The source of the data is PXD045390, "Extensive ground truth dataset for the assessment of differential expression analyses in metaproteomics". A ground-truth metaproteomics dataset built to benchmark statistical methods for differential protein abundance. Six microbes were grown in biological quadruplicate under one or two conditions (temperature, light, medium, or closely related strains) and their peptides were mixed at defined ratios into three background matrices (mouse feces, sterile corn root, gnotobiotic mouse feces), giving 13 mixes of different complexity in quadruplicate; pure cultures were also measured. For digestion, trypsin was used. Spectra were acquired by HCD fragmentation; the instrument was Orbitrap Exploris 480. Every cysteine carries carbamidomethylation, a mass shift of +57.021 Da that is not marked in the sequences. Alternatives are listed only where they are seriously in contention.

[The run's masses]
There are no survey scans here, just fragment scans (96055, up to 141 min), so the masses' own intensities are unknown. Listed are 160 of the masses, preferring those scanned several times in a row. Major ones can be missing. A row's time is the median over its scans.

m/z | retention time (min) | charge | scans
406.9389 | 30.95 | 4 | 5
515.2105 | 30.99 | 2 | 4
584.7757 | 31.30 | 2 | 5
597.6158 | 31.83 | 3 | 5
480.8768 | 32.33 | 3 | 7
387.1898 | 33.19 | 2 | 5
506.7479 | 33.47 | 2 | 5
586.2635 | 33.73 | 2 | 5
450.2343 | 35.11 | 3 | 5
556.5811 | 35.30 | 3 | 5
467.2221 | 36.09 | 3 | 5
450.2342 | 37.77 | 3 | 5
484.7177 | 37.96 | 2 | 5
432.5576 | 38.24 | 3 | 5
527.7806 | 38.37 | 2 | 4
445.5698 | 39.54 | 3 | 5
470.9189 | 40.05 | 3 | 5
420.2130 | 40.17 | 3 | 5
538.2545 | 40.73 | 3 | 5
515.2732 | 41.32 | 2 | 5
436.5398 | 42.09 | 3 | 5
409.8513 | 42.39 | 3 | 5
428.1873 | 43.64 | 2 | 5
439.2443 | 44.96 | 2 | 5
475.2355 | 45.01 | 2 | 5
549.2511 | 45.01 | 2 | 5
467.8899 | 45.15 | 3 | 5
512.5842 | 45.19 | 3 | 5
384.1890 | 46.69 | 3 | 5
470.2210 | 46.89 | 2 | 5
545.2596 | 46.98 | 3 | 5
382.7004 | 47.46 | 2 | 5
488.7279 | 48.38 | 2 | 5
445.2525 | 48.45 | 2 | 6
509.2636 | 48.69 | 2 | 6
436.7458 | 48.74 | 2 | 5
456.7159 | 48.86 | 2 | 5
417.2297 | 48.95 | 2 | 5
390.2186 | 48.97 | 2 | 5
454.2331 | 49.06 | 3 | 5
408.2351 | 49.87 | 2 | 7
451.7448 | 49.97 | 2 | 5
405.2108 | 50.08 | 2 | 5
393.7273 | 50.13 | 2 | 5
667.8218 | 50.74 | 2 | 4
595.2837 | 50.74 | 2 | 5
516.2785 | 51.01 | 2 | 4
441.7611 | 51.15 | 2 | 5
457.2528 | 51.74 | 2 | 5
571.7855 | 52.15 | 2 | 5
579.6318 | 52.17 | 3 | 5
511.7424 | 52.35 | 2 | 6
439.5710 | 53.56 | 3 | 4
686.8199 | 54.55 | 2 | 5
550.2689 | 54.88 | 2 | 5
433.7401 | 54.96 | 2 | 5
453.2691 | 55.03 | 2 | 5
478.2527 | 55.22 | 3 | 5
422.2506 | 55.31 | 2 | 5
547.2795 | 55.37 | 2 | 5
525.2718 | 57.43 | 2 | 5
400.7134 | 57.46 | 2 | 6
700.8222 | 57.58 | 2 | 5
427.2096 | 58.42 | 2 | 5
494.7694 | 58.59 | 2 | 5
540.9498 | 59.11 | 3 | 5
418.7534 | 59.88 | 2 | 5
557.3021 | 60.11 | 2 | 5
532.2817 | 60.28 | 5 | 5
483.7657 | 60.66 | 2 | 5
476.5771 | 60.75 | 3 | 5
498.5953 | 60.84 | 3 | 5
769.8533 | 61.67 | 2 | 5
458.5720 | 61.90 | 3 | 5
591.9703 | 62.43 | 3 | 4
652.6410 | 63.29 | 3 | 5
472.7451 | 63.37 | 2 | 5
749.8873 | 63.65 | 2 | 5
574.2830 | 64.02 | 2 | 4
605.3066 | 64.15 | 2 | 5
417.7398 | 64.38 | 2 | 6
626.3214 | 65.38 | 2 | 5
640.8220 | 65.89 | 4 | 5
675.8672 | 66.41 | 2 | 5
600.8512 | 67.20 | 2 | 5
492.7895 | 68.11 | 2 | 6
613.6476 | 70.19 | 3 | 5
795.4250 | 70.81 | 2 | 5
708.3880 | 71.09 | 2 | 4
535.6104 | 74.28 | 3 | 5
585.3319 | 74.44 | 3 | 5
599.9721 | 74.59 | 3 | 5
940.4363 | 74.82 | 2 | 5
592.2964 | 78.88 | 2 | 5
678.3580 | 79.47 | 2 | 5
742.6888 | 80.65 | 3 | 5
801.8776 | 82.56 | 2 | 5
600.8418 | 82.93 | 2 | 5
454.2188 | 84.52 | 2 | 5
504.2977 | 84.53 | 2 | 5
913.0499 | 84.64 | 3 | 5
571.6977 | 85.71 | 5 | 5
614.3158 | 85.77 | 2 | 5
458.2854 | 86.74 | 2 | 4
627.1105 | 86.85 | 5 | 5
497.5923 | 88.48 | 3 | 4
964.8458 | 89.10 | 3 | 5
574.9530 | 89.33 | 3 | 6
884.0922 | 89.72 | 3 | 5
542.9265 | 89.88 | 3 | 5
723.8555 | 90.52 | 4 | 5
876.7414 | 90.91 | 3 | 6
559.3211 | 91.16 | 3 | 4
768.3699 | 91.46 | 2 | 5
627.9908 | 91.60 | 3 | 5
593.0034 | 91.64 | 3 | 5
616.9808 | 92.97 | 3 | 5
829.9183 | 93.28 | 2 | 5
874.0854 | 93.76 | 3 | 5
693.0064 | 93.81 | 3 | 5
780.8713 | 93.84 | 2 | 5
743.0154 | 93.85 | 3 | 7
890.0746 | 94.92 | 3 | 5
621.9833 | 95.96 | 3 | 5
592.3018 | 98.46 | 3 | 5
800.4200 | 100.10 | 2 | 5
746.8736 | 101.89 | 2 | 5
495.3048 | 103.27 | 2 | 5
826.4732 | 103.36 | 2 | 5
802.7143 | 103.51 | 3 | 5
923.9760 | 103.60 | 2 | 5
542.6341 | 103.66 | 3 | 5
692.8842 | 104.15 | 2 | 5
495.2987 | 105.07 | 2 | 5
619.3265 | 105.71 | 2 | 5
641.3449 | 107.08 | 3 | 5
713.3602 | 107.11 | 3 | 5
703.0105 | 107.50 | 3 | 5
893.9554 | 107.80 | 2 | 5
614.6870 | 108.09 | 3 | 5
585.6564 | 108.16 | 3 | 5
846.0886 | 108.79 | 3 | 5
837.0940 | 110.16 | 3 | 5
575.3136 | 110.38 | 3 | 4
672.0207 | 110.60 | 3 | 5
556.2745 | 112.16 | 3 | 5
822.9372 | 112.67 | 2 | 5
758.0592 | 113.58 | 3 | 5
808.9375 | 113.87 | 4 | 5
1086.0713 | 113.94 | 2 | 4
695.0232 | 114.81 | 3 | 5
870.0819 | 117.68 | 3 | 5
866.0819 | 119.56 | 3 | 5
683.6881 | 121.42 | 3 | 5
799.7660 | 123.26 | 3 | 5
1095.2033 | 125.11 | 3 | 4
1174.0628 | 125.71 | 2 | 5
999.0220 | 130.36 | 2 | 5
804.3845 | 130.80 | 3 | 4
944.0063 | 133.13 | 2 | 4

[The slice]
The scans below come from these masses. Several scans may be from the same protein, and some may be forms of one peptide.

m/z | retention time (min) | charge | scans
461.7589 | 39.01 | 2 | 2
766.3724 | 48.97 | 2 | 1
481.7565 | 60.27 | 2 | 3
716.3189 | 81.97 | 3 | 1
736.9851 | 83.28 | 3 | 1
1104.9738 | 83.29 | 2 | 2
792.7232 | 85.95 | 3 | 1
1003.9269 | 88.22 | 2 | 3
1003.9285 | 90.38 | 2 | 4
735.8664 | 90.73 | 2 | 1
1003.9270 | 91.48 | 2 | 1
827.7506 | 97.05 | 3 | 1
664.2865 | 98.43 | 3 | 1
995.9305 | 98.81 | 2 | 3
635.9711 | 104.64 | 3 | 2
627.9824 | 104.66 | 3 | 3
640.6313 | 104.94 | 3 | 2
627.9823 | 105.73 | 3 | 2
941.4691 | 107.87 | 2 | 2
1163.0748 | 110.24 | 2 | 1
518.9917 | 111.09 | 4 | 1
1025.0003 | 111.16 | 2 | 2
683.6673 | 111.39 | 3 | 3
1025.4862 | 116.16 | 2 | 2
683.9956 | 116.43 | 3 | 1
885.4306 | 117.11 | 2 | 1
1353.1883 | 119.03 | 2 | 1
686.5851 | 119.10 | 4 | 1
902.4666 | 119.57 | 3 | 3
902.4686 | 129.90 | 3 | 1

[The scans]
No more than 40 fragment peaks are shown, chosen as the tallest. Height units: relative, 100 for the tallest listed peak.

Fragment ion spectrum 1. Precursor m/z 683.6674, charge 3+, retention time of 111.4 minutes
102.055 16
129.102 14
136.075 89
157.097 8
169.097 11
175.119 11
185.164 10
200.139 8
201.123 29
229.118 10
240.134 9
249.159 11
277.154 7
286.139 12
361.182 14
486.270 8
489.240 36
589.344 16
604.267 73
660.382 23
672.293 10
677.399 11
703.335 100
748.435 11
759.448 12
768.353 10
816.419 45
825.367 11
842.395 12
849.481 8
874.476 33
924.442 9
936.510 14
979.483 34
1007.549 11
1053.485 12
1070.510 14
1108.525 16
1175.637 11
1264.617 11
Proposed peptide: DLNNNTIGVEYLVDQGER
Chance of being right: 0.99
Runners-up: none found
Source protein: Outer membrane protein assembly factor BamA (bamA, Q1MH47, Rhizobium johnstonii)
Labelled peaks: {"175.119": "y1", "361.182": "y3", "489.240": "y4", "604.267": "y5", "703.335": "y6", "816.419": "y7", "979.483": "y8", "1108.525": "y9", "1264.617": "y11", "229.118": "b2", "672.293": "b6", "842.395": "b8", "1070.510": "b10", "768.353": "b7-NH3", "825.367": "b8-NH3", "924.442": "b9-NH3", "1053.485": "b10-NH3", "201.123": "a2", "129.102": "GV-CO internal", "157.097": "GV internal", "249.159": "YL-CO internal", "277.154": "YL internal", "286.139": "GVE internal", "102.055": "Imm-E", "136.075": "Imm-Y"}
Probable co-eluting peptide: HGLPALAVDPAASTAALFQAK/3 at m/z 683.71, with b6 589.344, b7 660.382, y6 677.399, y7 748.435, b8 759.448, y8 849.481, b9 874.476, y9 936.510, y10 1007.549, y12 1175.637

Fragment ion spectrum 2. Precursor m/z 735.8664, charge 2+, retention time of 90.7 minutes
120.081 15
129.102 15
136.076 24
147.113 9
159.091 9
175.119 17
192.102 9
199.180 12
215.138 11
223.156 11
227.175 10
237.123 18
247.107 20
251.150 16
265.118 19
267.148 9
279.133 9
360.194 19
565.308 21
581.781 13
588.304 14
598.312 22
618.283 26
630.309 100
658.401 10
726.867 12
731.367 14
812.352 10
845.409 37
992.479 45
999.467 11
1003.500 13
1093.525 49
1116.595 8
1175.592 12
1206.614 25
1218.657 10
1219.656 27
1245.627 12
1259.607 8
Proposed peptide: YTLTFNIEEGQR
Chance of being right: 0.99
Runners-up: none found
Source protein: Outer membrane protein assembly factor BamA (bamA, Q1MH47, Rhizobium johnstonii)
Labelled peaks: {"175.119": "y1", "618.283": "y5", "731.367": "y6", "845.409": "y7", "992.479": "y8", "1093.525": "y9", "1206.614": "y10", "265.118": "b2", "247.107": "b2-H2O", "237.123": "a2", "215.138": "TL internal", "120.081": "Imm-F", "136.076": "Imm-Y"}

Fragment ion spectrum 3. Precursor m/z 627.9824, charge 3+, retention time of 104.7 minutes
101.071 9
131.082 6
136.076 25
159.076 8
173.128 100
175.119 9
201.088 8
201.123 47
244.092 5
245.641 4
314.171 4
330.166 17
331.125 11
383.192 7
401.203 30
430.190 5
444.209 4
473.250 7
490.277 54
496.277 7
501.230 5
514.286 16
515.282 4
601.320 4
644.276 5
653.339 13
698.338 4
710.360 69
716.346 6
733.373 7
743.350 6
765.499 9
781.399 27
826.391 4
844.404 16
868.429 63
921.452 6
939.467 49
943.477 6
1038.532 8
Proposed peptide: SIEAISDQVASAGYPFAR
Chance of being right: 0.99
Runners-up: none found
Source protein: Outer membrane protein assembly factor BamA (bamA, Q1MH47, Rhizobium johnstonii)
Labelled peaks: {"175.119": "y1", "490.277": "y4", "245.641": "y4++", "653.339": "y5", "710.360": "y6", "781.399": "y7", "868.429": "y8", "939.467": "y9", "1038.532": "y10", "201.123": "b2", "330.166": "b3", "401.203": "b4", "514.286": "b5", "601.320": "b6", "716.346": "b7", "844.404": "b8", "943.477": "b9", "473.250": "y4-NH3", "921.452": "y9-H2O", "383.192": "b4-H2O", "496.277": "b5-H2O", "698.338": "b7-H2O", "826.391": "b8-H2O", "173.128": "a2", "131.082": "AS-CO internal", "159.076": "AS internal", "201.088": "EA internal", "244.092": "DQ internal", "314.171": "IEA internal", "331.125": "SDQ internal", "430.190": "SDQV internal", "444.209": "ISDQ internal", "101.071": "Imm-Q", "136.076": "Imm-Y"}

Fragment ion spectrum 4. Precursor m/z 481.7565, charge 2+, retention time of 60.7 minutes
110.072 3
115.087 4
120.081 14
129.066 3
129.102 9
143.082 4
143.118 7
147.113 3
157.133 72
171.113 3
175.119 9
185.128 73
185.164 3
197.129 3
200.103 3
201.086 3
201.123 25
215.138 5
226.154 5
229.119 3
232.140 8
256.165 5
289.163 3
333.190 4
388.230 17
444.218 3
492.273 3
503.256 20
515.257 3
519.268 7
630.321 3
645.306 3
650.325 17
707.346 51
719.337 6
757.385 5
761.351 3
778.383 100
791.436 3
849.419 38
Proposed peptide: LAAGFDVNR
Chance of being right: 0.99
Runners-up: none found
Source protein: Outer membrane protein assembly factor BamA (bamA, Q1MH47, Rhizobium johnstonii)
Labelled peaks: {"175.119": "y1", "289.163": "y2", "388.230": "y3", "503.256": "y4", "650.325": "y5", "707.346": "y6", "778.383": "y7", "849.419": "y8", "185.128": "b2", "256.165": "b3", "761.351": "y7-NH3", "157.133": "a2", "115.087": "AA-CO internal", "129.066": "AG internal", "143.082": "AA internal", "200.103": "AAG internal", "120.081": "Imm-F"}

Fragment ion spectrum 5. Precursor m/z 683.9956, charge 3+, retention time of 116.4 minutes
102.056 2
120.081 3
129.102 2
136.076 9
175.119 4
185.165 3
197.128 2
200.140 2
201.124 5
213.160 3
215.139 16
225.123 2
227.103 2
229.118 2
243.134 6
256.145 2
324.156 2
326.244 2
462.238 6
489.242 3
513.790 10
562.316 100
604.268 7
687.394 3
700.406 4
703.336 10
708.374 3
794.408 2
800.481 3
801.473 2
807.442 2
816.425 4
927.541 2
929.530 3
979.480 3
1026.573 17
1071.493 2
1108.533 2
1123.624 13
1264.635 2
Proposed peptide: DLNNN[Deamidated]TIGVEYLVDQGER
Chance of being right: 0.35
Runners-up: DLNN[Deamidated]NTIGVEYLVDQGER, 0.30; DLN[Deamidated]NNTIGVEYLVDQGER, 0.30
The site of the modification is ambiguous.
Source protein: Outer membrane protein assembly factor BamA (bamA, Q1MH47, Rhizobium johnstonii)
Labelled peaks (first sequence): {"175.119": "y1", "489.242": "y4", "604.268": "y5", "703.336": "y6", "816.425": "y7", "979.480": "y8", "1108.533": "y9", "229.118": "b2", "1071.493": "b10", "201.124": "a2", "102.056": "Imm-E", "136.076": "Imm-Y"}

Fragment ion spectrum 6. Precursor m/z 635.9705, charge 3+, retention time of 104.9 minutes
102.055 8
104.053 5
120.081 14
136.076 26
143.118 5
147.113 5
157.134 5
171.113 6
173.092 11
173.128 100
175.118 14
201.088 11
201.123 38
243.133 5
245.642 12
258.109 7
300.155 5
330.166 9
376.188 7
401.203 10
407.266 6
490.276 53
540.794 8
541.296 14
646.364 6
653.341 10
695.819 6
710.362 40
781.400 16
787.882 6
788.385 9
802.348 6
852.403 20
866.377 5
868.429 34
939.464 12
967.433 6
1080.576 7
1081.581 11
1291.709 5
Compared with scan 3, this peptide measures about 23.96 Da heavier. Shared peaks include scan 3's y1, y4, y4++, y5, y6, y7, y8 and y9. Moved by the same mass: that scan's b9 to 967.433.
Proposed peptide: SIEAISDQVASAGYPFAR + an aluminium ion in place of three protons (+23.958 Da) (site open)
Chance of being right: 0.90
Runners-up: none found
Source protein: Outer membrane protein assembly factor BamA (bamA, Q1MH47, Rhizobium johnstonii)
Labelled peaks: {"175.118": "y1", "490.276": "y4", "245.642": "y4++", "653.341": "y5", "710.362": "y6", "781.400": "y7", "868.429": "y8", "939.464": "y9", "201.123": "b2", "330.166": "b3", "401.203": "b4", "967.433": "b9", "173.128": "a2", "143.118": "VA-CO internal", "171.113": "VA internal", "173.092": "EA-CO internal", "201.088": "EA internal", "243.133": "IE internal", "102.055": "Imm-E", "120.081": "Imm-F", "136.076": "Imm-Y"}

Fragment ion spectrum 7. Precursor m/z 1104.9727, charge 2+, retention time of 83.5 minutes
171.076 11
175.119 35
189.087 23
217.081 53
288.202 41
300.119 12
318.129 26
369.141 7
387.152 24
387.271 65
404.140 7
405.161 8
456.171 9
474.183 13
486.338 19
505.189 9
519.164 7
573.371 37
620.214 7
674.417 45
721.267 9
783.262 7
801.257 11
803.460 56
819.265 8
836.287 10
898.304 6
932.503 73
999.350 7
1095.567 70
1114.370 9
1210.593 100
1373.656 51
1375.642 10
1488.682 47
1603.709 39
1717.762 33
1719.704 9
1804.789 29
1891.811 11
Proposed peptide: SETSSNDDYDYEETSVVLR
Chance of being right: 0.99
Runners-up: none found
Source protein: Outer membrane protein assembly factor BamA (bamA, Q1MH47, Rhizobium johnstonii)
Labelled peaks: {"175.119": "y1", "288.202": "y2", "387.271": "y3", "486.338": "y4", "573.371": "y5", "674.417": "y6", "803.460": "y7", "932.503": "y8", "1095.567": "y9", "1210.593": "y10", "1373.656": "y11", "1488.682": "y12", "1603.709": "y13", "1717.762": "y14", "1804.789": "y15", "1891.811": "y16", "217.081": "b2", "318.129": "b3", "405.161": "b4", "721.267": "b7", "836.287": "b8", "999.350": "b9", "1114.370": "b10", "300.119": "b3-H2O", "387.152": "b4-H2O", "474.183": "b5-H2O", "819.265": "b8-NH3", "189.087": "a2", "404.140": "SSND internal"}

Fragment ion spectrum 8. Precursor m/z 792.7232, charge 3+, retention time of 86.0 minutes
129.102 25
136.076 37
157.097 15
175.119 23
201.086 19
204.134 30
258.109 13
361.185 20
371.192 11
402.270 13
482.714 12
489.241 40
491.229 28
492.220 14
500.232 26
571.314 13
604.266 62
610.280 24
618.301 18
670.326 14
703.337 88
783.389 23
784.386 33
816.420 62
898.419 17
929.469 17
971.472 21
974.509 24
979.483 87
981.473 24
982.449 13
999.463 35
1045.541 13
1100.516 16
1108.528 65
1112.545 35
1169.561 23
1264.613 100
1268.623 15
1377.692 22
Against scan 1, this peptide measures about 327.17 Da heavier. Shared peaks include that scan's y3, y4, y5, y6, y7, y8, y9 and y11. Shifted by that mass: that scan's b6 to 999.463 (b9 here), b8 to 1169.561 (b11 here).
Proposed peptide: GNRDLNNNTIGVEYLVDQGER
Chance of being right: 0.99
Runners-up: none found
Source protein: Outer membrane protein assembly factor BamA (bamA, Q1MH47, Rhizobium johnstonii)
Labelled peaks: {"175.119": "y1", "361.185": "y3", "489.241": "y4", "604.266": "y5", "703.337": "y6", "816.420": "y7", "979.483": "y8", "1108.528": "y9", "1264.613": "y11", "1377.692": "y12", "670.326": "b6", "898.419": "b8", "999.463": "b9", "500.232": "b9++", "1112.545": "b10", "1169.561": "b11", "1268.623": "b12", "491.229": "b9-H2O++", "129.102": "GV-CO internal", "157.097": "GV internal", "136.076": "Imm-Y"}

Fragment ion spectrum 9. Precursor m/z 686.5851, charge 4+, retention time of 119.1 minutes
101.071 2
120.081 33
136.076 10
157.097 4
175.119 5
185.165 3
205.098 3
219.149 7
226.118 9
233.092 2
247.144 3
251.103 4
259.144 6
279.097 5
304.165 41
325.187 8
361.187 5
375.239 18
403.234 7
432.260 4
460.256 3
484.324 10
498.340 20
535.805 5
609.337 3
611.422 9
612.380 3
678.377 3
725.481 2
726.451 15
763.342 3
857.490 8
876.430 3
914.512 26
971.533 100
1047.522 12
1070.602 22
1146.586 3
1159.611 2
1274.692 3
Proposed peptide: YDFGPVTVQSTVEGVGSEQLQPLVR + a calcium ion in place of two protons (+37.947 Da) (site open)
Chance of being right: 0.40
Runners-up: other, 0.60
Source protein: Outer membrane protein assembly factor BamA (bamA, Q1MH47, Rhizobium johnstonii), if the peptide is right
Labelled peaks: {"175.119": "y1", "484.324": "y4", "612.380": "y5", "279.097": "b2", "251.103": "a2", "101.071": "Imm-Q", "120.081": "Imm-F", "136.076": "Imm-Y"}

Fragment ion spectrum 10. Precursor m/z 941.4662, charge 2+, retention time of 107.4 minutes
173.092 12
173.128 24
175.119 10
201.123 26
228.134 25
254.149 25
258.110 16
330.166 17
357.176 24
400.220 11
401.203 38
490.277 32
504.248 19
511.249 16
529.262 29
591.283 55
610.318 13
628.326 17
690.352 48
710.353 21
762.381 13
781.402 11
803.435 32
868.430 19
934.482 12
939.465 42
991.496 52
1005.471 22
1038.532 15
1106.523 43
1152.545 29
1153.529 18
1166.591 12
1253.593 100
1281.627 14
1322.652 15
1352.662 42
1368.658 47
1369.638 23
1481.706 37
Same neutral mass as scan 3, in a different charge state, but 3 min later. The peaks in common include that scan's b4, y1, y4, y6, y7, y8, y9 and y10.
Proposed peptide: SIEAISDQVASAGYPFAR
Chance of being right: 0.99
Runners-up: none found
Source protein: Outer membrane protein assembly factor BamA (bamA, Q1MH47, Rhizobium johnstonii)
Labelled peaks: {"175.119": "y1", "490.277": "y4", "710.353": "y6", "781.402": "y7", "868.430": "y8", "939.465": "y9", "1038.532": "y10", "1166.591": "y11", "1281.627": "y12", "1368.658": "y13", "201.123": "b2", "330.166": "b3", "401.203": "b4", "173.128": "a2"}
Probable co-eluting peptide: ATVQEVFDGMIVSSQNR/2 at m/z 940.96, with b2 173.092, b4 400.220, b5 529.262, y5 591.283, b6 628.326, y6 690.352, y7 803.435, y8 934.482, y9 991.496, y10 1106.523, y11 1253.593, y12 1352.662, y13 1481.706

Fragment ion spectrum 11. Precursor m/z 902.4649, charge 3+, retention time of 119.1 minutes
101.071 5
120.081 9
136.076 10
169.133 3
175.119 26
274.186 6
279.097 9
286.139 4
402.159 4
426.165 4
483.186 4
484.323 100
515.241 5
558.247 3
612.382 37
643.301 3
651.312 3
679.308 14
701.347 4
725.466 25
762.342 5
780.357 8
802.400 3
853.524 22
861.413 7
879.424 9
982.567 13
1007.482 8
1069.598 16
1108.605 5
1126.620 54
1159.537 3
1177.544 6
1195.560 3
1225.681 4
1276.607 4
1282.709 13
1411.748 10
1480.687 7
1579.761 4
Proposed peptide: YDFGPVTVQSTVEGVGSEQLQPLVR
Chance of being right: 0.99
Runners-up: none found
Source protein: Outer membrane protein assembly factor BamA (bamA, Q1MH47, Rhizobium johnstonii)
Labelled peaks: {"175.119": "y1", "274.186": "y2", "484.323": "y4", "612.382": "y5", "725.466": "y6", "853.524": "y7", "982.567": "y8", "1069.598": "y9", "1126.620": "y10", "1225.681": "y11", "1282.709": "y12", "1411.748": "y13", "279.097": "b2", "426.165": "b3", "483.186": "b4", "679.308": "b6", "780.357": "b7", "879.424": "b8", "1007.482": "b9", "1195.560": "b11", "1480.687": "b14", "1579.761": "b15", "1108.605": "y10-H2O", "762.342": "b7-H2O", "861.413": "b8-H2O", "1177.544": "b11-H2O", "1276.607": "b12-H2O", "651.312": "a6", "286.139": "VEG internal", "402.159": "GSEQ internal", "101.071": "Imm-Q", "120.081": "Imm-F", "136.076": "Imm-Y"}

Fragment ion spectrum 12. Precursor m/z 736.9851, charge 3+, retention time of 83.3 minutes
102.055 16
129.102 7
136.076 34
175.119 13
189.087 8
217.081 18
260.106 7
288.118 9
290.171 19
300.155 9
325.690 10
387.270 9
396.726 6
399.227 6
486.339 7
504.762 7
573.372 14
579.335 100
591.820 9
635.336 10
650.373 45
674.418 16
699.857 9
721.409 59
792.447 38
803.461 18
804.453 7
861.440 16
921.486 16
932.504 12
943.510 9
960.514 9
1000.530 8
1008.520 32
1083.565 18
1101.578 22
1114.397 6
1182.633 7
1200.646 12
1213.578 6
Same neutral mass as scan 7, in a different charge state and at about the same time. The peaks in common include that scan's b2, y1, y3, y4, y5, y6, y7 and y8.
Proposed peptide: SETSSNDDYDYEETSVVLR
Chance of being right: 0.99
Runners-up: none found
Source protein: Outer membrane protein assembly factor BamA (bamA, Q1MH47, Rhizobium johnstonii)
Labelled peaks: {"175.119": "y1", "387.270": "y3", "486.339": "y4", "573.372": "y5", "674.418": "y6", "803.461": "y7", "932.504": "y8", "217.081": "b2", "189.087": "a2", "102.055": "Imm-E", "136.076": "Imm-Y"}
Probable co-eluting peptide: ADLSSLKDLGTVSEAAAPAHVR/3 at m/z 736.72, with b3 300.155, y5 579.335, y6 650.373, y7 721.409, y8 792.447, y9 921.486, b9 943.510, b10 1000.530, y10 1008.520, b11 1101.578, b12 1200.646

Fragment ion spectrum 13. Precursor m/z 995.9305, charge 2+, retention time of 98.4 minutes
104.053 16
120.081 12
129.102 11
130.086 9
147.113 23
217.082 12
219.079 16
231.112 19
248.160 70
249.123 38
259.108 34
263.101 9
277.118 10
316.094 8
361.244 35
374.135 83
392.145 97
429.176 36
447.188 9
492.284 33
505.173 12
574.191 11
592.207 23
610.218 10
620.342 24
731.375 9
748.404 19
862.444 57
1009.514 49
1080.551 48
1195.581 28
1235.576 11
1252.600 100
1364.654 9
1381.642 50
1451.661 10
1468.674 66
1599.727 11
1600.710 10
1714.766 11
Proposed peptide: EFDMSEGDAFNQQMITK
Chance of being right: 0.99
Runners-up: none found
Source protein: Outer membrane protein assembly factor BamA (bamA, Q1MH47, Rhizobium johnstonii)
Labelled peaks: {"147.113": "y1", "248.160": "y2", "361.244": "y3", "492.284": "y4", "620.342": "y5", "748.404": "y6", "862.444": "y7", "1009.514": "y8", "1080.551": "y9", "1195.581": "y10", "1252.600": "y11", "1381.642": "y12", "1468.674": "y13", "1599.727": "y14", "277.118": "b2", "392.145": "b3", "610.218": "b5", "129.102": "y1-H2O", "130.086": "y1-NH3", "731.375": "y6-NH3", "1235.576": "y11-NH3", "259.108": "b2-H2O", "374.135": "b3-H2O", "505.173": "b4-H2O", "592.207": "b5-H2O", "249.123": "a2", "217.082": "SE internal", "219.079": "MS internal", "263.101": "FD internal", "104.053": "Imm-M", "120.081": "Imm-F"}

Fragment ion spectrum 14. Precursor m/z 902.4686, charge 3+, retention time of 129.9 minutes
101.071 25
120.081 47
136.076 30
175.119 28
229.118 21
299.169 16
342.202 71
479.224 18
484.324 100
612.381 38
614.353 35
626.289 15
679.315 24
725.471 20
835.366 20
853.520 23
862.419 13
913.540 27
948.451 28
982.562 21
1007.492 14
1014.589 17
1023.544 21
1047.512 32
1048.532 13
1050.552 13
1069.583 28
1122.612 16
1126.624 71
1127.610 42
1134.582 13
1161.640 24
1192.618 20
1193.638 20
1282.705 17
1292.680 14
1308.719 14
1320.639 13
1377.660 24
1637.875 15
The same precursor as scan 11, but 11 min later. The peaks in common include scan 11's y4, y5, y6, y7, y8, y9, y10 and y12.
Proposed peptide: YDFGPVTVQSTVEGVGSEQLQPLVR
Chance of being right: 0.90
Runners-up: none found
Source protein: Outer membrane protein assembly factor BamA (bamA, Q1MH47, Rhizobium johnstonii)
Labelled peaks: {"175.119": "y1", "484.324": "y4", "612.381": "y5", "725.471": "y6", "853.520": "y7", "982.562": "y8", "1069.583": "y9", "1126.624": "y10", "1282.705": "y12", "679.315": "b6", "1007.492": "b9", "229.118": "VE internal", "101.071": "Imm-Q", "120.081": "Imm-F", "136.076": "Imm-Y"}

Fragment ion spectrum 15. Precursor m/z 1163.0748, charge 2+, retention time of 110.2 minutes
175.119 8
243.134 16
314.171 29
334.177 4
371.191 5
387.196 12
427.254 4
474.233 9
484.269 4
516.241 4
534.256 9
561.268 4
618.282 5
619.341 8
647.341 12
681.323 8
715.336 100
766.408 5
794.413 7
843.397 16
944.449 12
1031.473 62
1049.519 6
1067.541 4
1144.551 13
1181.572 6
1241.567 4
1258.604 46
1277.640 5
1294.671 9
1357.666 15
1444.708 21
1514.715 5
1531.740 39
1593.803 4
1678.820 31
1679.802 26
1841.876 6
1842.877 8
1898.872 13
Proposed peptide: LEALGYFSSVNISTQPGSSPDR
Chance of being right: 0.99
Runners-up: none found
Source protein: Outer membrane protein assembly factor BamA (bamA, Q1MH47, Rhizobium johnstonii)
Labelled peaks: {"175.119": "y1", "387.196": "y3", "474.233": "y4", "561.268": "y5", "618.282": "y6", "715.336": "y7", "843.397": "y8", "944.449": "y9", "1031.473": "y10", "1144.551": "y11", "1258.604": "y12", "1357.666": "y13", "1444.708": "y14", "1531.740": "y15", "1678.820": "y16", "1841.876": "y17", "1898.872": "y18", "243.134": "b2", "314.171": "b3", "427.254": "b4", "484.269": "b5", "647.341": "b6", "794.413": "b7", "1067.541": "b10", "1181.572": "b11", "1294.671": "b12", "1241.567": "y12-NH3", "1514.715": "y15-NH3", "1049.519": "b10-H2O", "1277.640": "b12-NH3", "1593.803": "b15-NH3", "619.341": "a6", "334.177": "LGY internal", "371.191": "EALG internal", "1842.877": "y17 13C"}

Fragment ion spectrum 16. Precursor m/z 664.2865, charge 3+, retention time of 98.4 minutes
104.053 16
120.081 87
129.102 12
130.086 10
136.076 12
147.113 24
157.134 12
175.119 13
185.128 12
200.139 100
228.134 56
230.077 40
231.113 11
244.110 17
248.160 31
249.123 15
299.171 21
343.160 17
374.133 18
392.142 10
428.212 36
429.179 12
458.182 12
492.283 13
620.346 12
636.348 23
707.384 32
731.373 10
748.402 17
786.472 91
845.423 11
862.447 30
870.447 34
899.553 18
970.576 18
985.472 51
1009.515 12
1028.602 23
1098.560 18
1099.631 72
The same neutral mass as scan 13, at another charge and at about the same time. Recurring here: that scan's b3, y1, y2, y4, y5, y6, y7 and y8.
Proposed peptide: EFDMSEGDAFNQQMITK
Chance of being right: 0.99
Runners-up: none found
Source protein: Outer membrane protein assembly factor BamA (bamA, Q1MH47, Rhizobium johnstonii)
Labelled peaks: {"147.113": "y1", "248.160": "y2", "492.283": "y4", "620.346": "y5", "748.402": "y6", "862.447": "y7", "1009.515": "y8", "392.142": "b3", "129.102": "y1-H2O", "130.086": "y1-NH3", "731.373": "y6-NH3", "845.423": "y7-NH3", "374.133": "b3-H2O", "249.123": "a2", "104.053": "Imm-M", "120.081": "Imm-F"}
Probable co-eluting peptide: NDLDYASNFLR/2 at m/z 664.32, with y1 175.119, b2 230.077, b3 343.160, y5 636.348, y6 707.384, y7 870.447, y8 985.472, y9 1098.560

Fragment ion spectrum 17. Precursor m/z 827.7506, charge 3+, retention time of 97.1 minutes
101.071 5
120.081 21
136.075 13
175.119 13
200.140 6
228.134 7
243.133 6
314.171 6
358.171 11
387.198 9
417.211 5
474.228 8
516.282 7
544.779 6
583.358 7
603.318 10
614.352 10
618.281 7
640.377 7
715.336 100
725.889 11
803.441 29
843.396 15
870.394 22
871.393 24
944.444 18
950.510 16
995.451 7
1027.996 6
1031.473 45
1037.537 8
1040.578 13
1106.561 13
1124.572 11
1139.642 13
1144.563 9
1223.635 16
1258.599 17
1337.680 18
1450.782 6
Against scan 15, this peptide measures about 156.09 Da heavier. Shared peaks include scan 15's y4, y6, y7, y8, y9, y10, y11 and y12. Moved by the same mass: that scan's b4 to 583.358 (b5 here), b5 to 640.377 (b6 here), b6 to 803.441 (b7 here), b7 to 950.510 (b8 here), b10 to 1223.635 (b11 here).
Proposed peptide: RLEALGYFSSVNISTQPGSSPDR
Chance of being right: 0.99
Runners-up: none found
Source protein: Outer membrane protein assembly factor BamA (bamA, Q1MH47, Rhizobium johnstonii)
Labelled peaks: {"175.119": "y1", "387.198": "y3", "474.228": "y4", "618.281": "y6", "715.336": "y7", "358.171": "y7++", "843.396": "y8", "944.444": "y9", "1031.473": "y10", "1144.563": "y11", "1258.599": "y12", "583.358": "b5", "640.377": "b6", "803.441": "b7", "950.510": "b8", "1037.537": "b9", "1124.572": "b10", "1223.635": "b11", "1337.680": "b12", "1450.782": "b13", "725.889": "b13++", "1106.561": "b10-H2O", "603.318": "b11-H2O++", "200.140": "NI-CO internal", "228.134": "NI internal", "243.133": "LE internal", "314.171": "LEA internal", "101.071": "Imm-Q", "120.081": "Imm-F", "136.075": "Imm-Y"}

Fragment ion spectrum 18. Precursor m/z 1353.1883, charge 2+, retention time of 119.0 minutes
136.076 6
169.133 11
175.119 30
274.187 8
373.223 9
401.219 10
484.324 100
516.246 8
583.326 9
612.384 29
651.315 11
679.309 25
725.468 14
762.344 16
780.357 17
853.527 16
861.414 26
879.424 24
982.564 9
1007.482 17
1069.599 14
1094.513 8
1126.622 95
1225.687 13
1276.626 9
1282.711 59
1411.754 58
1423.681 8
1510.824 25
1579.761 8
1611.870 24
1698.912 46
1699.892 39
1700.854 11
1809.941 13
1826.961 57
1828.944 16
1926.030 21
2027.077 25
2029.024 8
The same neutral mass as scan 11, at another charge and at about the same time. Shared peaks include scan 11's y6, y7, y8, y9, y10, y11, y12 and y13.
Proposed peptide: YDFGPVTVQSTVEGVGSEQLQPLVR
Chance of being right: 0.99
Runners-up: none found
Source protein: Outer membrane protein assembly factor BamA (bamA, Q1MH47, Rhizobium johnstonii)
Labelled peaks: {"175.119": "y1", "274.187": "y2", "484.324": "y4", "612.384": "y5", "725.468": "y6", "853.527": "y7", "982.564": "y8", "1069.599": "y9", "1126.622": "y10", "1225.687": "y11", "1282.711": "y12", "1411.754": "y13", "1510.824": "y14", "1611.870": "y15", "1698.912": "y16", "1826.961": "y17", "1926.030": "y18", "2027.077": "y19", "679.309": "b6", "780.357": "b7", "879.424": "b8", "1007.482": "b9", "1094.513": "b10", "1423.681": "b13", "1579.761": "b15", "1809.941": "y17-NH3", "762.344": "b7-H2O", "861.414": "b8-H2O", "1276.626": "b12-H2O", "651.315": "a6", "401.219": "FGPV internal", "136.076": "Imm-Y"}

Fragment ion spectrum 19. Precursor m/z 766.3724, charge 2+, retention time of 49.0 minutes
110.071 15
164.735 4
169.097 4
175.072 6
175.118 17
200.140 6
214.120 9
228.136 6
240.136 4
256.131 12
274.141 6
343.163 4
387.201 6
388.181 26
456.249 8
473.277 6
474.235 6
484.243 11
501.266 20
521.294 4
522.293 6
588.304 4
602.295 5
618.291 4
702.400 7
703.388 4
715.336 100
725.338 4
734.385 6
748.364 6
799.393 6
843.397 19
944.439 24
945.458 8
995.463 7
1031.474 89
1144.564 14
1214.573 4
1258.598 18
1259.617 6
Relative to scan 15, this peptide measures about 793.40 Da lighter. Recurring here: scan 15's y4, y6, y7, y8, y9, y10, y11 and y12. Moved by the same mass: scan 15's b10 to 274.141 (b3 here), b12 to 501.266 (b5 here).
Proposed peptide: SSVNISTQPGSSPDR
Chance of being right: 0.99
Runners-up: none found
Source protein: Outer membrane protein assembly factor BamA (bamA, Q1MH47, Rhizobium johnstonii)
Labelled peaks: {"175.118": "y1", "387.201": "y3", "474.235": "y4", "618.291": "y6", "715.336": "y7", "843.397": "y8", "944.439": "y9", "1031.474": "y10", "1144.564": "y11", "1258.598": "y12", "175.072": "b2", "274.141": "b3", "388.181": "b4", "501.266": "b5", "588.304": "b6", "256.131": "b3-H2O", "484.243": "b5-NH3", "799.393": "b8-H2O", "200.140": "NI-CO internal", "214.120": "VN internal", "228.136": "NI internal"}

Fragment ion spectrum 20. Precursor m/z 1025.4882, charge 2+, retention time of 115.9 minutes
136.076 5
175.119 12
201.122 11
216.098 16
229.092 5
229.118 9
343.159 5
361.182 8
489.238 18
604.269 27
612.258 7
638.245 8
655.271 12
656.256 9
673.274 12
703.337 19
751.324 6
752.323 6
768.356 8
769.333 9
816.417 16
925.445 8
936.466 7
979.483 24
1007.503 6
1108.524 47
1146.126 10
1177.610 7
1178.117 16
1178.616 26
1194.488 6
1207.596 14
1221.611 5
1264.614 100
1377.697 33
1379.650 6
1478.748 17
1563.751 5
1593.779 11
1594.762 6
Against scan 1, the neutral mass is about 0.98 Da heavier. The peaks in common include that scan's y3, y4, y5, y6, y7, y8, y9 and y11. Moved by the same mass: scan 1's b6 to 673.274.
Proposed peptide: DLNNN[Deamidated]TIGVEYLVDQGER
Chance of being right: 0.65
Runners-up: DLNN[Deamidated]NTIGVEYLVDQGER, 0.30
The site of the modification is ambiguous.
Source protein: Outer membrane protein assembly factor BamA (bamA, Q1MH47, Rhizobium johnstonii)
Labelled peaks (first sequence): {"175.119": "y1", "361.182": "y3", "489.238": "y4", "604.269": "y5", "703.337": "y6", "816.417": "y7", "979.483": "y8", "1108.524": "y9", "1207.596": "y10", "1264.614": "y11", "1377.697": "y12", "1478.748": "y13", "1593.779": "y14", "229.118": "b2", "343.159": "b3", "673.274": "b6", "655.271": "b6-H2O", "656.256": "b6-NH3", "768.356": "b7-H2O", "769.333": "b7-NH3", "201.122": "a2", "229.092": "NN internal", "136.076": "Imm-Y"}

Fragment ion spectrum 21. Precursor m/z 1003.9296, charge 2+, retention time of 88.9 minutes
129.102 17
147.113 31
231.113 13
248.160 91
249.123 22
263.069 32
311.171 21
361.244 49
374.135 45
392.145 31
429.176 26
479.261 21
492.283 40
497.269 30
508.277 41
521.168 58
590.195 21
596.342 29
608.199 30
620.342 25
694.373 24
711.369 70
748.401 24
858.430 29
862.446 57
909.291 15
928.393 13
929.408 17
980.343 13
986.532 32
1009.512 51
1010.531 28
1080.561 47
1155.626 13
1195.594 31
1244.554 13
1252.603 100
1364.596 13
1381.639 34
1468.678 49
Against scan 13, this peptide measures about 16.00 Da heavier. Recurring here: that scan's y5, y6, y7, y8, y9, y11, y12 and y13.
Proposed peptide: EFDM[Oxidation]SEGDAFNQQMITK
Chance of being right: 0.99
Runners-up: none found
Source protein: Outer membrane protein assembly factor BamA (bamA, Q1MH47, Rhizobium johnstonii)
Labelled peaks: {"147.113": "y1", "248.160": "y2", "361.244": "y3", "492.283": "y4", "620.342": "y5", "748.401": "y6", "862.446": "y7", "1009.512": "y8", "1080.561": "y9", "1252.603": "y11", "1381.639": "y12", "1468.678": "y13", "392.145": "b3", "129.102": "y1-H2O", "374.135": "b3-H2O", "521.168": "b4-H2O", "608.199": "b5-H2O", "909.291": "b8-H2O", "249.123": "a2", "263.069": "DM[Oxidation] internal"}

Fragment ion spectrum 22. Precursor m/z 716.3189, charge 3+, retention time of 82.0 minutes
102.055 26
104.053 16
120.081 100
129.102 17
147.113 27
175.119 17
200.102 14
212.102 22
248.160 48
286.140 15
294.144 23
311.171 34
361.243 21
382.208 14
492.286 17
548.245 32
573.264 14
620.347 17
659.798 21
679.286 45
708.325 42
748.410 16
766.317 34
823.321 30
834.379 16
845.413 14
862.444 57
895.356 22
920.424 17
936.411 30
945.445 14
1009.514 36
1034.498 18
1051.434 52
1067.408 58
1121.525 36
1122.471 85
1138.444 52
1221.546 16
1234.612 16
Against scan 13, this peptide measures about 156.09 Da heavier. Recurring here: that scan's y1, y2, y3, y4, y5, y7 and y8. Moved by the same mass: that scan's b3 to 548.245 (b4 here), b5 to 766.317 (b6 here).
Proposed peptide: REFDMSEGDAFNQQMITK
Chance of being right: 0.99
Runners-up: none found
Source protein: Outer membrane protein assembly factor BamA (bamA, Q1MH47, Rhizobium johnstonii)
Labelled peaks: {"147.113": "y1", "248.160": "y2", "361.243": "y3", "492.286": "y4", "620.347": "y5", "862.444": "y7", "1009.514": "y8", "548.245": "b4", "679.286": "b5", "766.317": "b6", "895.356": "b7", "1067.408": "b9", "1138.444": "b10", "129.102": "y1-H2O", "845.413": "y7-NH3", "102.055": "Imm-E", "104.053": "Imm-M", "120.081": "Imm-F"}

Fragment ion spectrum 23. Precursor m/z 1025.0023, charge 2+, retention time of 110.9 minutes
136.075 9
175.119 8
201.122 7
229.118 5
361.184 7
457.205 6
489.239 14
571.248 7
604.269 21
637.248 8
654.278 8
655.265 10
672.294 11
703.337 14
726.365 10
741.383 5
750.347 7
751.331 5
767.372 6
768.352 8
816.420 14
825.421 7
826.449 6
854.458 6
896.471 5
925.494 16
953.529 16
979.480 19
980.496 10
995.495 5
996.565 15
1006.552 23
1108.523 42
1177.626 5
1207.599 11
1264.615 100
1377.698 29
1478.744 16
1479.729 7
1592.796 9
Same neutral mass as scan 1, in a different charge state and at about the same time. Recurring here: that scan's y3, y4, y5, y6, y7, y8, y9 and y11.
Proposed peptide: DLNNNTIGVEYLVDQGER
Chance of being right: 0.99
Runners-up: none found
Source protein: Outer membrane protein assembly factor BamA (bamA, Q1MH47, Rhizobium johnstonii)
Labelled peaks: {"175.119": "y1", "361.184": "y3", "489.239": "y4", "604.269": "y5", "703.337": "y6", "816.420": "y7", "979.480": "y8", "1108.523": "y9", "1207.599": "y10", "1264.615": "y11", "1377.698": "y12", "1478.744": "y13", "1592.796": "y14", "229.118": "b2", "457.205": "b4", "571.248": "b5", "672.294": "b6", "654.278": "b6-H2O", "655.265": "b6-NH3", "767.372": "b7-H2O", "768.352": "b7-NH3", "201.122": "a2", "136.075": "Imm-Y"}

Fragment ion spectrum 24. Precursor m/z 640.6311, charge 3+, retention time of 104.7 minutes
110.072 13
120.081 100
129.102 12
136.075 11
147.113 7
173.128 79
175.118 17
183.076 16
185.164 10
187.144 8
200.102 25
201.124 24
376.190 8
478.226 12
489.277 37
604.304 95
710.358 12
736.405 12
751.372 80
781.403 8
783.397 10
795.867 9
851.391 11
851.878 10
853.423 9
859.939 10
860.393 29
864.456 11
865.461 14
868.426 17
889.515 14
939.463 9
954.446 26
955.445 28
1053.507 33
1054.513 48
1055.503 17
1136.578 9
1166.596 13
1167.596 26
Proposed peptide: SIEAISDQVASAGYPFAR and a calcium ion in place of two protons (+37.947 Da), position not fixed by the fragments
Chance of being right: 0.40
Runners-up: other, 0.60
Source protein: Outer membrane protein assembly factor BamA (bamA, Q1MH47, Rhizobium johnstonii), if the peptide is right
Labelled peaks: {"175.118": "y1", "710.358": "y6", "781.403": "y7", "868.426": "y8", "939.463": "y9", "1166.596": "y11", "795.867": "y15++", "860.393": "y16++", "201.124": "b2", "851.391": "y8-NH3", "851.878": "y16-NH3++", "173.128": "a2", "120.081": "Imm-F", "136.075": "Imm-Y"}

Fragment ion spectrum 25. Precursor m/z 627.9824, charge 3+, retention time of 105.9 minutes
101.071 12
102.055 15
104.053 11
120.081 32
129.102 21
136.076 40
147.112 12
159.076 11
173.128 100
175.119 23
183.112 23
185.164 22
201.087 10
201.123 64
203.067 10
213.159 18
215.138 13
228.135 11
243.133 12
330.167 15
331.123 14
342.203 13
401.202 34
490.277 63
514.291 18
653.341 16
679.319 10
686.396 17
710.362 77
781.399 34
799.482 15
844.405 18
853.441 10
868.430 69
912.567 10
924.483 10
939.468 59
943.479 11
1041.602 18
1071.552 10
The same precursor as scan 3. Shared peaks include scan 3's b9, y1, y4, y5, y6, y7, y8 and y9.
Proposed peptide: SIEAISDQVASAGYPFAR
Chance of being right: 0.99
Runners-up: none found
Source protein: Outer membrane protein assembly factor BamA (bamA, Q1MH47, Rhizobium johnstonii)
Labelled peaks: {"175.119": "y1", "490.277": "y4", "653.341": "y5", "710.362": "y6", "781.399": "y7", "868.430": "y8", "939.468": "y9", "201.123": "b2", "330.167": "b3", "401.202": "b4", "514.291": "b5", "844.405": "b8", "943.479": "b9", "183.112": "b2-H2O", "173.128": "a2", "159.076": "AS internal", "201.087": "EA internal", "203.067": "SD internal", "215.138": "IE-CO internal", "228.135": "QV internal", "243.133": "IE internal", "331.123": "SDQ internal", "101.071": "Imm-Q", "102.055": "Imm-E", "120.081": "Imm-F", "136.076": "Imm-Y"}

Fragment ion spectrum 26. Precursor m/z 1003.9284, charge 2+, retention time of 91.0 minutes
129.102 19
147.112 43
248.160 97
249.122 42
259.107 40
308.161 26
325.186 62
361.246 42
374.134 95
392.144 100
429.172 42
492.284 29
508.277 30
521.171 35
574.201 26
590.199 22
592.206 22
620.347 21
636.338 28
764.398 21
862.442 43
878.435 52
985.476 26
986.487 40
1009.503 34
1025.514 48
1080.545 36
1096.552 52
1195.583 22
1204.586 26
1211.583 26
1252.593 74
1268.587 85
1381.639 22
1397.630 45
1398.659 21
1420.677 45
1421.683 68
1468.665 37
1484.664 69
Same precursor as scan 21, but 2 min later. A modification may sit on another residue here, which would move the fragments between the two sites. The peaks in common include scan 21's b3, y1, y2 and y3.
Proposed peptide: EFDMSEGDAFNQQM[Oxidation]ITK
Chance of being right: 0.95
Runners-up: EFDM[Oxidation]SEGDAFNQQMITK, 0.05
The site of the modification is ambiguous.
Source protein: Outer membrane protein assembly factor BamA (bamA, Q1MH47, Rhizobium johnstonii)
Labelled peaks (first sequence): {"147.112": "y1", "248.160": "y2", "361.246": "y3", "508.277": "y4", "636.338": "y5", "764.398": "y6", "878.435": "y7", "1025.514": "y8", "1096.552": "y9", "1211.583": "y10", "1268.587": "y11", "1397.630": "y12", "1484.664": "y13", "392.144": "b3", "129.102": "y1-H2O", "1204.586": "y11-CH4SO", "259.107": "b2-H2O", "374.134": "b3-H2O", "592.206": "b5-H2O", "249.122": "a2"}

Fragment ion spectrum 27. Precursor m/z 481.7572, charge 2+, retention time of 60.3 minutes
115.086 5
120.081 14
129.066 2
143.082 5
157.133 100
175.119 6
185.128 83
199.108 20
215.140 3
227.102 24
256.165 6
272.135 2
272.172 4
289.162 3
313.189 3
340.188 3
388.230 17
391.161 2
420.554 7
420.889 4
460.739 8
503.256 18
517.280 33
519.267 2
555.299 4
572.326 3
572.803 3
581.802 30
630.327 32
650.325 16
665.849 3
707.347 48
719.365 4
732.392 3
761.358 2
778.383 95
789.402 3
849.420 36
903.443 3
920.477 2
The same precursor as scan 4 and at about the same time. Shared peaks include that scan's y1, y2, y3, y4, y5, y6, y7 and y8.
Proposed peptide: LAAGFDVNR
Chance of being right: 0.99
Runners-up: none found
Source protein: Outer membrane protein assembly factor BamA (bamA, Q1MH47, Rhizobium johnstonii)
Labelled peaks: {"175.119": "y1", "289.162": "y2", "388.230": "y3", "503.256": "y4", "650.325": "y5", "707.347": "y6", "778.383": "y7", "849.420": "y8", "185.128": "b2", "256.165": "b3", "313.189": "b4", "272.135": "y2-NH3", "761.358": "y7-NH3", "157.133": "a2", "115.086": "AA-CO internal", "129.066": "AG internal", "143.082": "AA internal", "391.161": "AGFD internal", "120.081": "Imm-F"}

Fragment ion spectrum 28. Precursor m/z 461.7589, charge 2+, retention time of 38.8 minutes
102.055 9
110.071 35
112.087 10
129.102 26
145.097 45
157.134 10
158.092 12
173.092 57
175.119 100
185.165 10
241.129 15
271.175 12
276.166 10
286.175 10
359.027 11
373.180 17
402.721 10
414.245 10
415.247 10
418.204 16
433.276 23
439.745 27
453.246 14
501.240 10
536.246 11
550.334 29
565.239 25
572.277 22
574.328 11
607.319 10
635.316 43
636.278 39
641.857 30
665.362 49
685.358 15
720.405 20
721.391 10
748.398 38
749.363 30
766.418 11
Proposed peptide: TRDYVIR
Chance of being right: 0.99
Runners-up: none found
Source protein: Outer membrane protein assembly factor BamA (bamA, Q1MH47, Rhizobium johnstonii)
Labelled peaks: {"175.119": "y1", "550.334": "y4", "665.362": "y5", "373.180": "b3", "536.246": "b4", "635.316": "b5", "748.398": "b6", "158.092": "y1-NH3", "271.175": "y2-NH3", "402.721": "y6-NH3++", "241.129": "b2-NH3", "607.319": "a5", "720.405": "a6", "453.246": "precursor-NH3++", "112.087": "Imm-R-NH3"}
Probable co-eluting peptide: TALAM[Oxidation]GADR/2 at m/z 461.23, with b2 173.092, b3 286.175, y4 418.204, y5 565.239, y6 636.278, y7 749.363

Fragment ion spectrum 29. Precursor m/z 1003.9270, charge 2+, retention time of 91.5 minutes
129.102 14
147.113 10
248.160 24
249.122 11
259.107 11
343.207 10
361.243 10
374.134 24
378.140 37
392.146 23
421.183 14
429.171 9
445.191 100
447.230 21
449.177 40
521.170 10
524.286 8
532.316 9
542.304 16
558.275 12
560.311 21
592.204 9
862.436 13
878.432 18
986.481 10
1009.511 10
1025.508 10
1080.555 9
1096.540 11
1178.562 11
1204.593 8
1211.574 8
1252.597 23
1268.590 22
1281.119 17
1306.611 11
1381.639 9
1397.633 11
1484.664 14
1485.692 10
The same precursor as scan 26 and at about the same time. The peaks in common include that scan's y3, y7, y8, y9, y10, y11, y12 and y13.
Proposed peptide: EFDMSEGDAFNQQM[Oxidation]ITK
Chance of being right: 0.99
Runners-up: none found
Source protein: Outer membrane protein assembly factor BamA (bamA, Q1MH47, Rhizobium johnstonii)
Labelled peaks: {"147.113": "y1", "248.160": "y2", "361.243": "y3", "878.432": "y7", "1025.508": "y8", "1096.540": "y9", "1211.574": "y10", "1268.590": "y11", "1397.633": "y12", "1484.664": "y13", "392.146": "b3", "129.102": "y1-H2O", "1204.593": "y11-CH4SO", "259.107": "b2-H2O", "374.134": "b3-H2O", "592.204": "b5-H2O", "249.122": "a2"}

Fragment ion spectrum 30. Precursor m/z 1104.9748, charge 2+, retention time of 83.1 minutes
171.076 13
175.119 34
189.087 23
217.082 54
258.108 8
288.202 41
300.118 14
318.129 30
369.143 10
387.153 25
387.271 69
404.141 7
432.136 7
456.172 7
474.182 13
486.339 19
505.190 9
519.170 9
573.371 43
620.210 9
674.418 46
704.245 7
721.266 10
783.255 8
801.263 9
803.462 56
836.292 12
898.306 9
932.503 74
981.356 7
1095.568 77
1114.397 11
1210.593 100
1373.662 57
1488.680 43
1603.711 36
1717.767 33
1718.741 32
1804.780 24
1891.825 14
Same neutral mass as scan 12, at another charge and at about the same time. The peaks in common include that scan's b2, y1, y3, y4, y5, y6, y7 and y8.
Proposed peptide: SETSSNDDYDYEETSVVLR
Chance of being right: 0.99
Runners-up: none found
Source protein: Outer membrane protein assembly factor BamA (bamA, Q1MH47, Rhizobium johnstonii)
Labelled peaks: {"175.119": "y1", "288.202": "y2", "387.271": "y3", "486.339": "y4", "573.371": "y5", "674.418": "y6", "803.462": "y7", "932.503": "y8", "1095.568": "y9", "1210.593": "y10", "1373.662": "y11", "1488.680": "y12", "1603.711": "y13", "1717.767": "y14", "1804.780": "y15", "1891.825": "y16", "217.082": "b2", "318.129": "b3", "721.266": "b7", "836.292": "b8", "300.118": "b3-H2O", "387.153": "b4-H2O", "474.182": "b5-H2O", "189.087": "a2", "404.141": "SSND internal", "432.136": "SNDD internal"}

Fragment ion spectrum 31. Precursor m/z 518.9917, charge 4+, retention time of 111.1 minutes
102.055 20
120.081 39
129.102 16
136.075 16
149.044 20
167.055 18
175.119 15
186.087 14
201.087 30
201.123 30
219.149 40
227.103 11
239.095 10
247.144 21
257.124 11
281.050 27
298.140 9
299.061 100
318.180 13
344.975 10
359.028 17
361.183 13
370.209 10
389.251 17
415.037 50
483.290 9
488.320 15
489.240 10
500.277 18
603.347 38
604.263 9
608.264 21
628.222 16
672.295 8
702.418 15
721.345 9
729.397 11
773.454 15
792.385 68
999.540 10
Proposed peptide: DLNNNTIGVEYLVDQGER with an aluminium ion in place of three protons (+23.958 Da) (unlocalised)
Chance of being right: 0.40
Runners-up: other, 0.60
Source protein: Outer membrane protein assembly factor BamA (bamA, Q1MH47, Rhizobium johnstonii), if the peptide is right
Labelled peaks: {"175.119": "y1", "361.183": "y3", "489.240": "y4", "628.222": "y5", "672.295": "b6", "201.123": "a2", "102.055": "Imm-E", "136.075": "Imm-Y"}

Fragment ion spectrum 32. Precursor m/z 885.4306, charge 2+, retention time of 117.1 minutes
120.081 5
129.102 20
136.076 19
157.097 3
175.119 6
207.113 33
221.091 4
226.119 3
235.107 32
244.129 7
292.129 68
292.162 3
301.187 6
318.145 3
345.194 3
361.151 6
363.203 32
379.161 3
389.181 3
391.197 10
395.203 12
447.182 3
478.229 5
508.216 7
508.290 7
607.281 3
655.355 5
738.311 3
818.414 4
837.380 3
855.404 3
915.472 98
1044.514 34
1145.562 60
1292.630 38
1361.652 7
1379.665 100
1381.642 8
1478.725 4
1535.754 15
Proposed peptide: AYGVSFTEPYFLGYR
Chance of being right: 0.99
Runners-up: none found
Source protein: Outer membrane protein assembly factor BamA (bamA, Q1MH47, Rhizobium johnstonii)
Labelled peaks: {"175.119": "y1", "395.203": "y3", "508.290": "y4", "655.355": "y5", "818.414": "y6", "915.472": "y7", "1044.514": "y8", "1145.562": "y9", "1292.630": "y10", "1379.665": "y11", "1478.725": "y12", "1535.754": "y13", "235.107": "b2", "292.129": "b3", "391.197": "b4", "478.229": "b5", "1361.652": "y11-H2O", "607.281": "b6-H2O", "837.380": "b8-H2O", "207.113": "a2", "363.203": "a4", "129.102": "GV-CO internal", "157.097": "GV internal", "221.091": "YG internal", "226.119": "GVS-H2O internal", "244.129": "GVS internal", "120.081": "Imm-F", "136.076": "Imm-Y"}

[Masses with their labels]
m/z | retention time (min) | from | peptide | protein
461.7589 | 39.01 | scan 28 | TRDYVIR | bamA
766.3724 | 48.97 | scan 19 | SSVNISTQPGSSPDR | bamA
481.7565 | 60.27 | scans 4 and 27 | LAAGFDVNR | bamA
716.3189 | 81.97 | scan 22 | REFDMSEGDAFNQQMITK | bamA
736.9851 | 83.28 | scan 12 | SETSSNDDYDYEETSVVLR | bamA
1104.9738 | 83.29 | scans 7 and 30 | SETSSNDDYDYEETSVVLR | bamA
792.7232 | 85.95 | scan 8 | GNRDLNNNTIGVEYLVDQGER | bamA
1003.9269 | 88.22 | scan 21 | EFDM[Oxidation]SEGDAFNQQMITK | bamA
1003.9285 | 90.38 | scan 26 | EFDMSEGDAFNQQM[Oxidation]ITK (site uncertain) | bamA
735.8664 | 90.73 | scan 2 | YTLTFNIEEGQR | bamA
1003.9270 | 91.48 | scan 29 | EFDMSEGDAFNQQM[Oxidation]ITK | bamA
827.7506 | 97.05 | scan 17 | RLEALGYFSSVNISTQPGSSPDR | bamA
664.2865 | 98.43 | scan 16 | EFDMSEGDAFNQQMITK | bamA
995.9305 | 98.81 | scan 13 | EFDMSEGDAFNQQMITK | bamA
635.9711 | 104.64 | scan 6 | SIEAISDQVASAGYPFAR with an aluminium ion in place of three protons (+23.958 Da) (unlocalised) | bamA
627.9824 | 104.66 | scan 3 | SIEAISDQVASAGYPFAR | bamA
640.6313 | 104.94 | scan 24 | SIEAISDQVASAGYPFAR plus a calcium ion in place of two protons (+37.947 Da), site not determined (only a guess) | bamA, if the peptide is right
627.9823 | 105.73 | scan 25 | SIEAISDQVASAGYPFAR | bamA
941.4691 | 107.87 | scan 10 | SIEAISDQVASAGYPFAR | bamA
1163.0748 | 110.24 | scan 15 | LEALGYFSSVNISTQPGSSPDR | bamA
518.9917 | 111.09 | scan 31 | DLNNNTIGVEYLVDQGER + an aluminium ion in place of three protons (+23.958 Da) (site open) (only a guess) | bamA, if the peptide is right
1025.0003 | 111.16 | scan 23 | DLNNNTIGVEYLVDQGER | bamA
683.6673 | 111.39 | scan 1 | DLNNNTIGVEYLVDQGER | bamA
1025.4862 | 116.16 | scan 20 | DLNNN[Deamidated]TIGVEYLVDQGER (site uncertain) | bamA
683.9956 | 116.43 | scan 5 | DLNNN[Deamidated]TIGVEYLVDQGER (site uncertain) | bamA
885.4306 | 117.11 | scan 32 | AYGVSFTEPYFLGYR | bamA
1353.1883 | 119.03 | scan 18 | YDFGPVTVQSTVEGVGSEQLQPLVR | bamA
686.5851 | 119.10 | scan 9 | YDFGPVTVQSTVEGVGSEQLQPLVR, carrying a calcium ion in place of two protons (+37.947 Da) at an undetermined site (only a guess) | bamA, if the peptide is right
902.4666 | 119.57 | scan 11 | YDFGPVTVQSTVEGVGSEQLQPLVR | bamA
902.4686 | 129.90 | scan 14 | YDFGPVTVQSTVEGVGSEQLQPLVR | bamA

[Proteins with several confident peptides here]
- Scans 1, 2, 3, 4, 5, 6, 7, 8, 10, 11, 12, 13, 14, 15, 16, 17, 18, 19, 20, 21, 22, 23, 25, 26, 27, 28, 29, 30 and 32: 14 peptides of Outer membrane protein assembly factor BamA (bamA, Q1MH47, Rhizobium johnstonii). These scans cover residues 269-305, 320-337, 342-362, 376-400, 404-426 and 485-527 of its 780 residues. Scans 9, 24 and 31 may belong here too.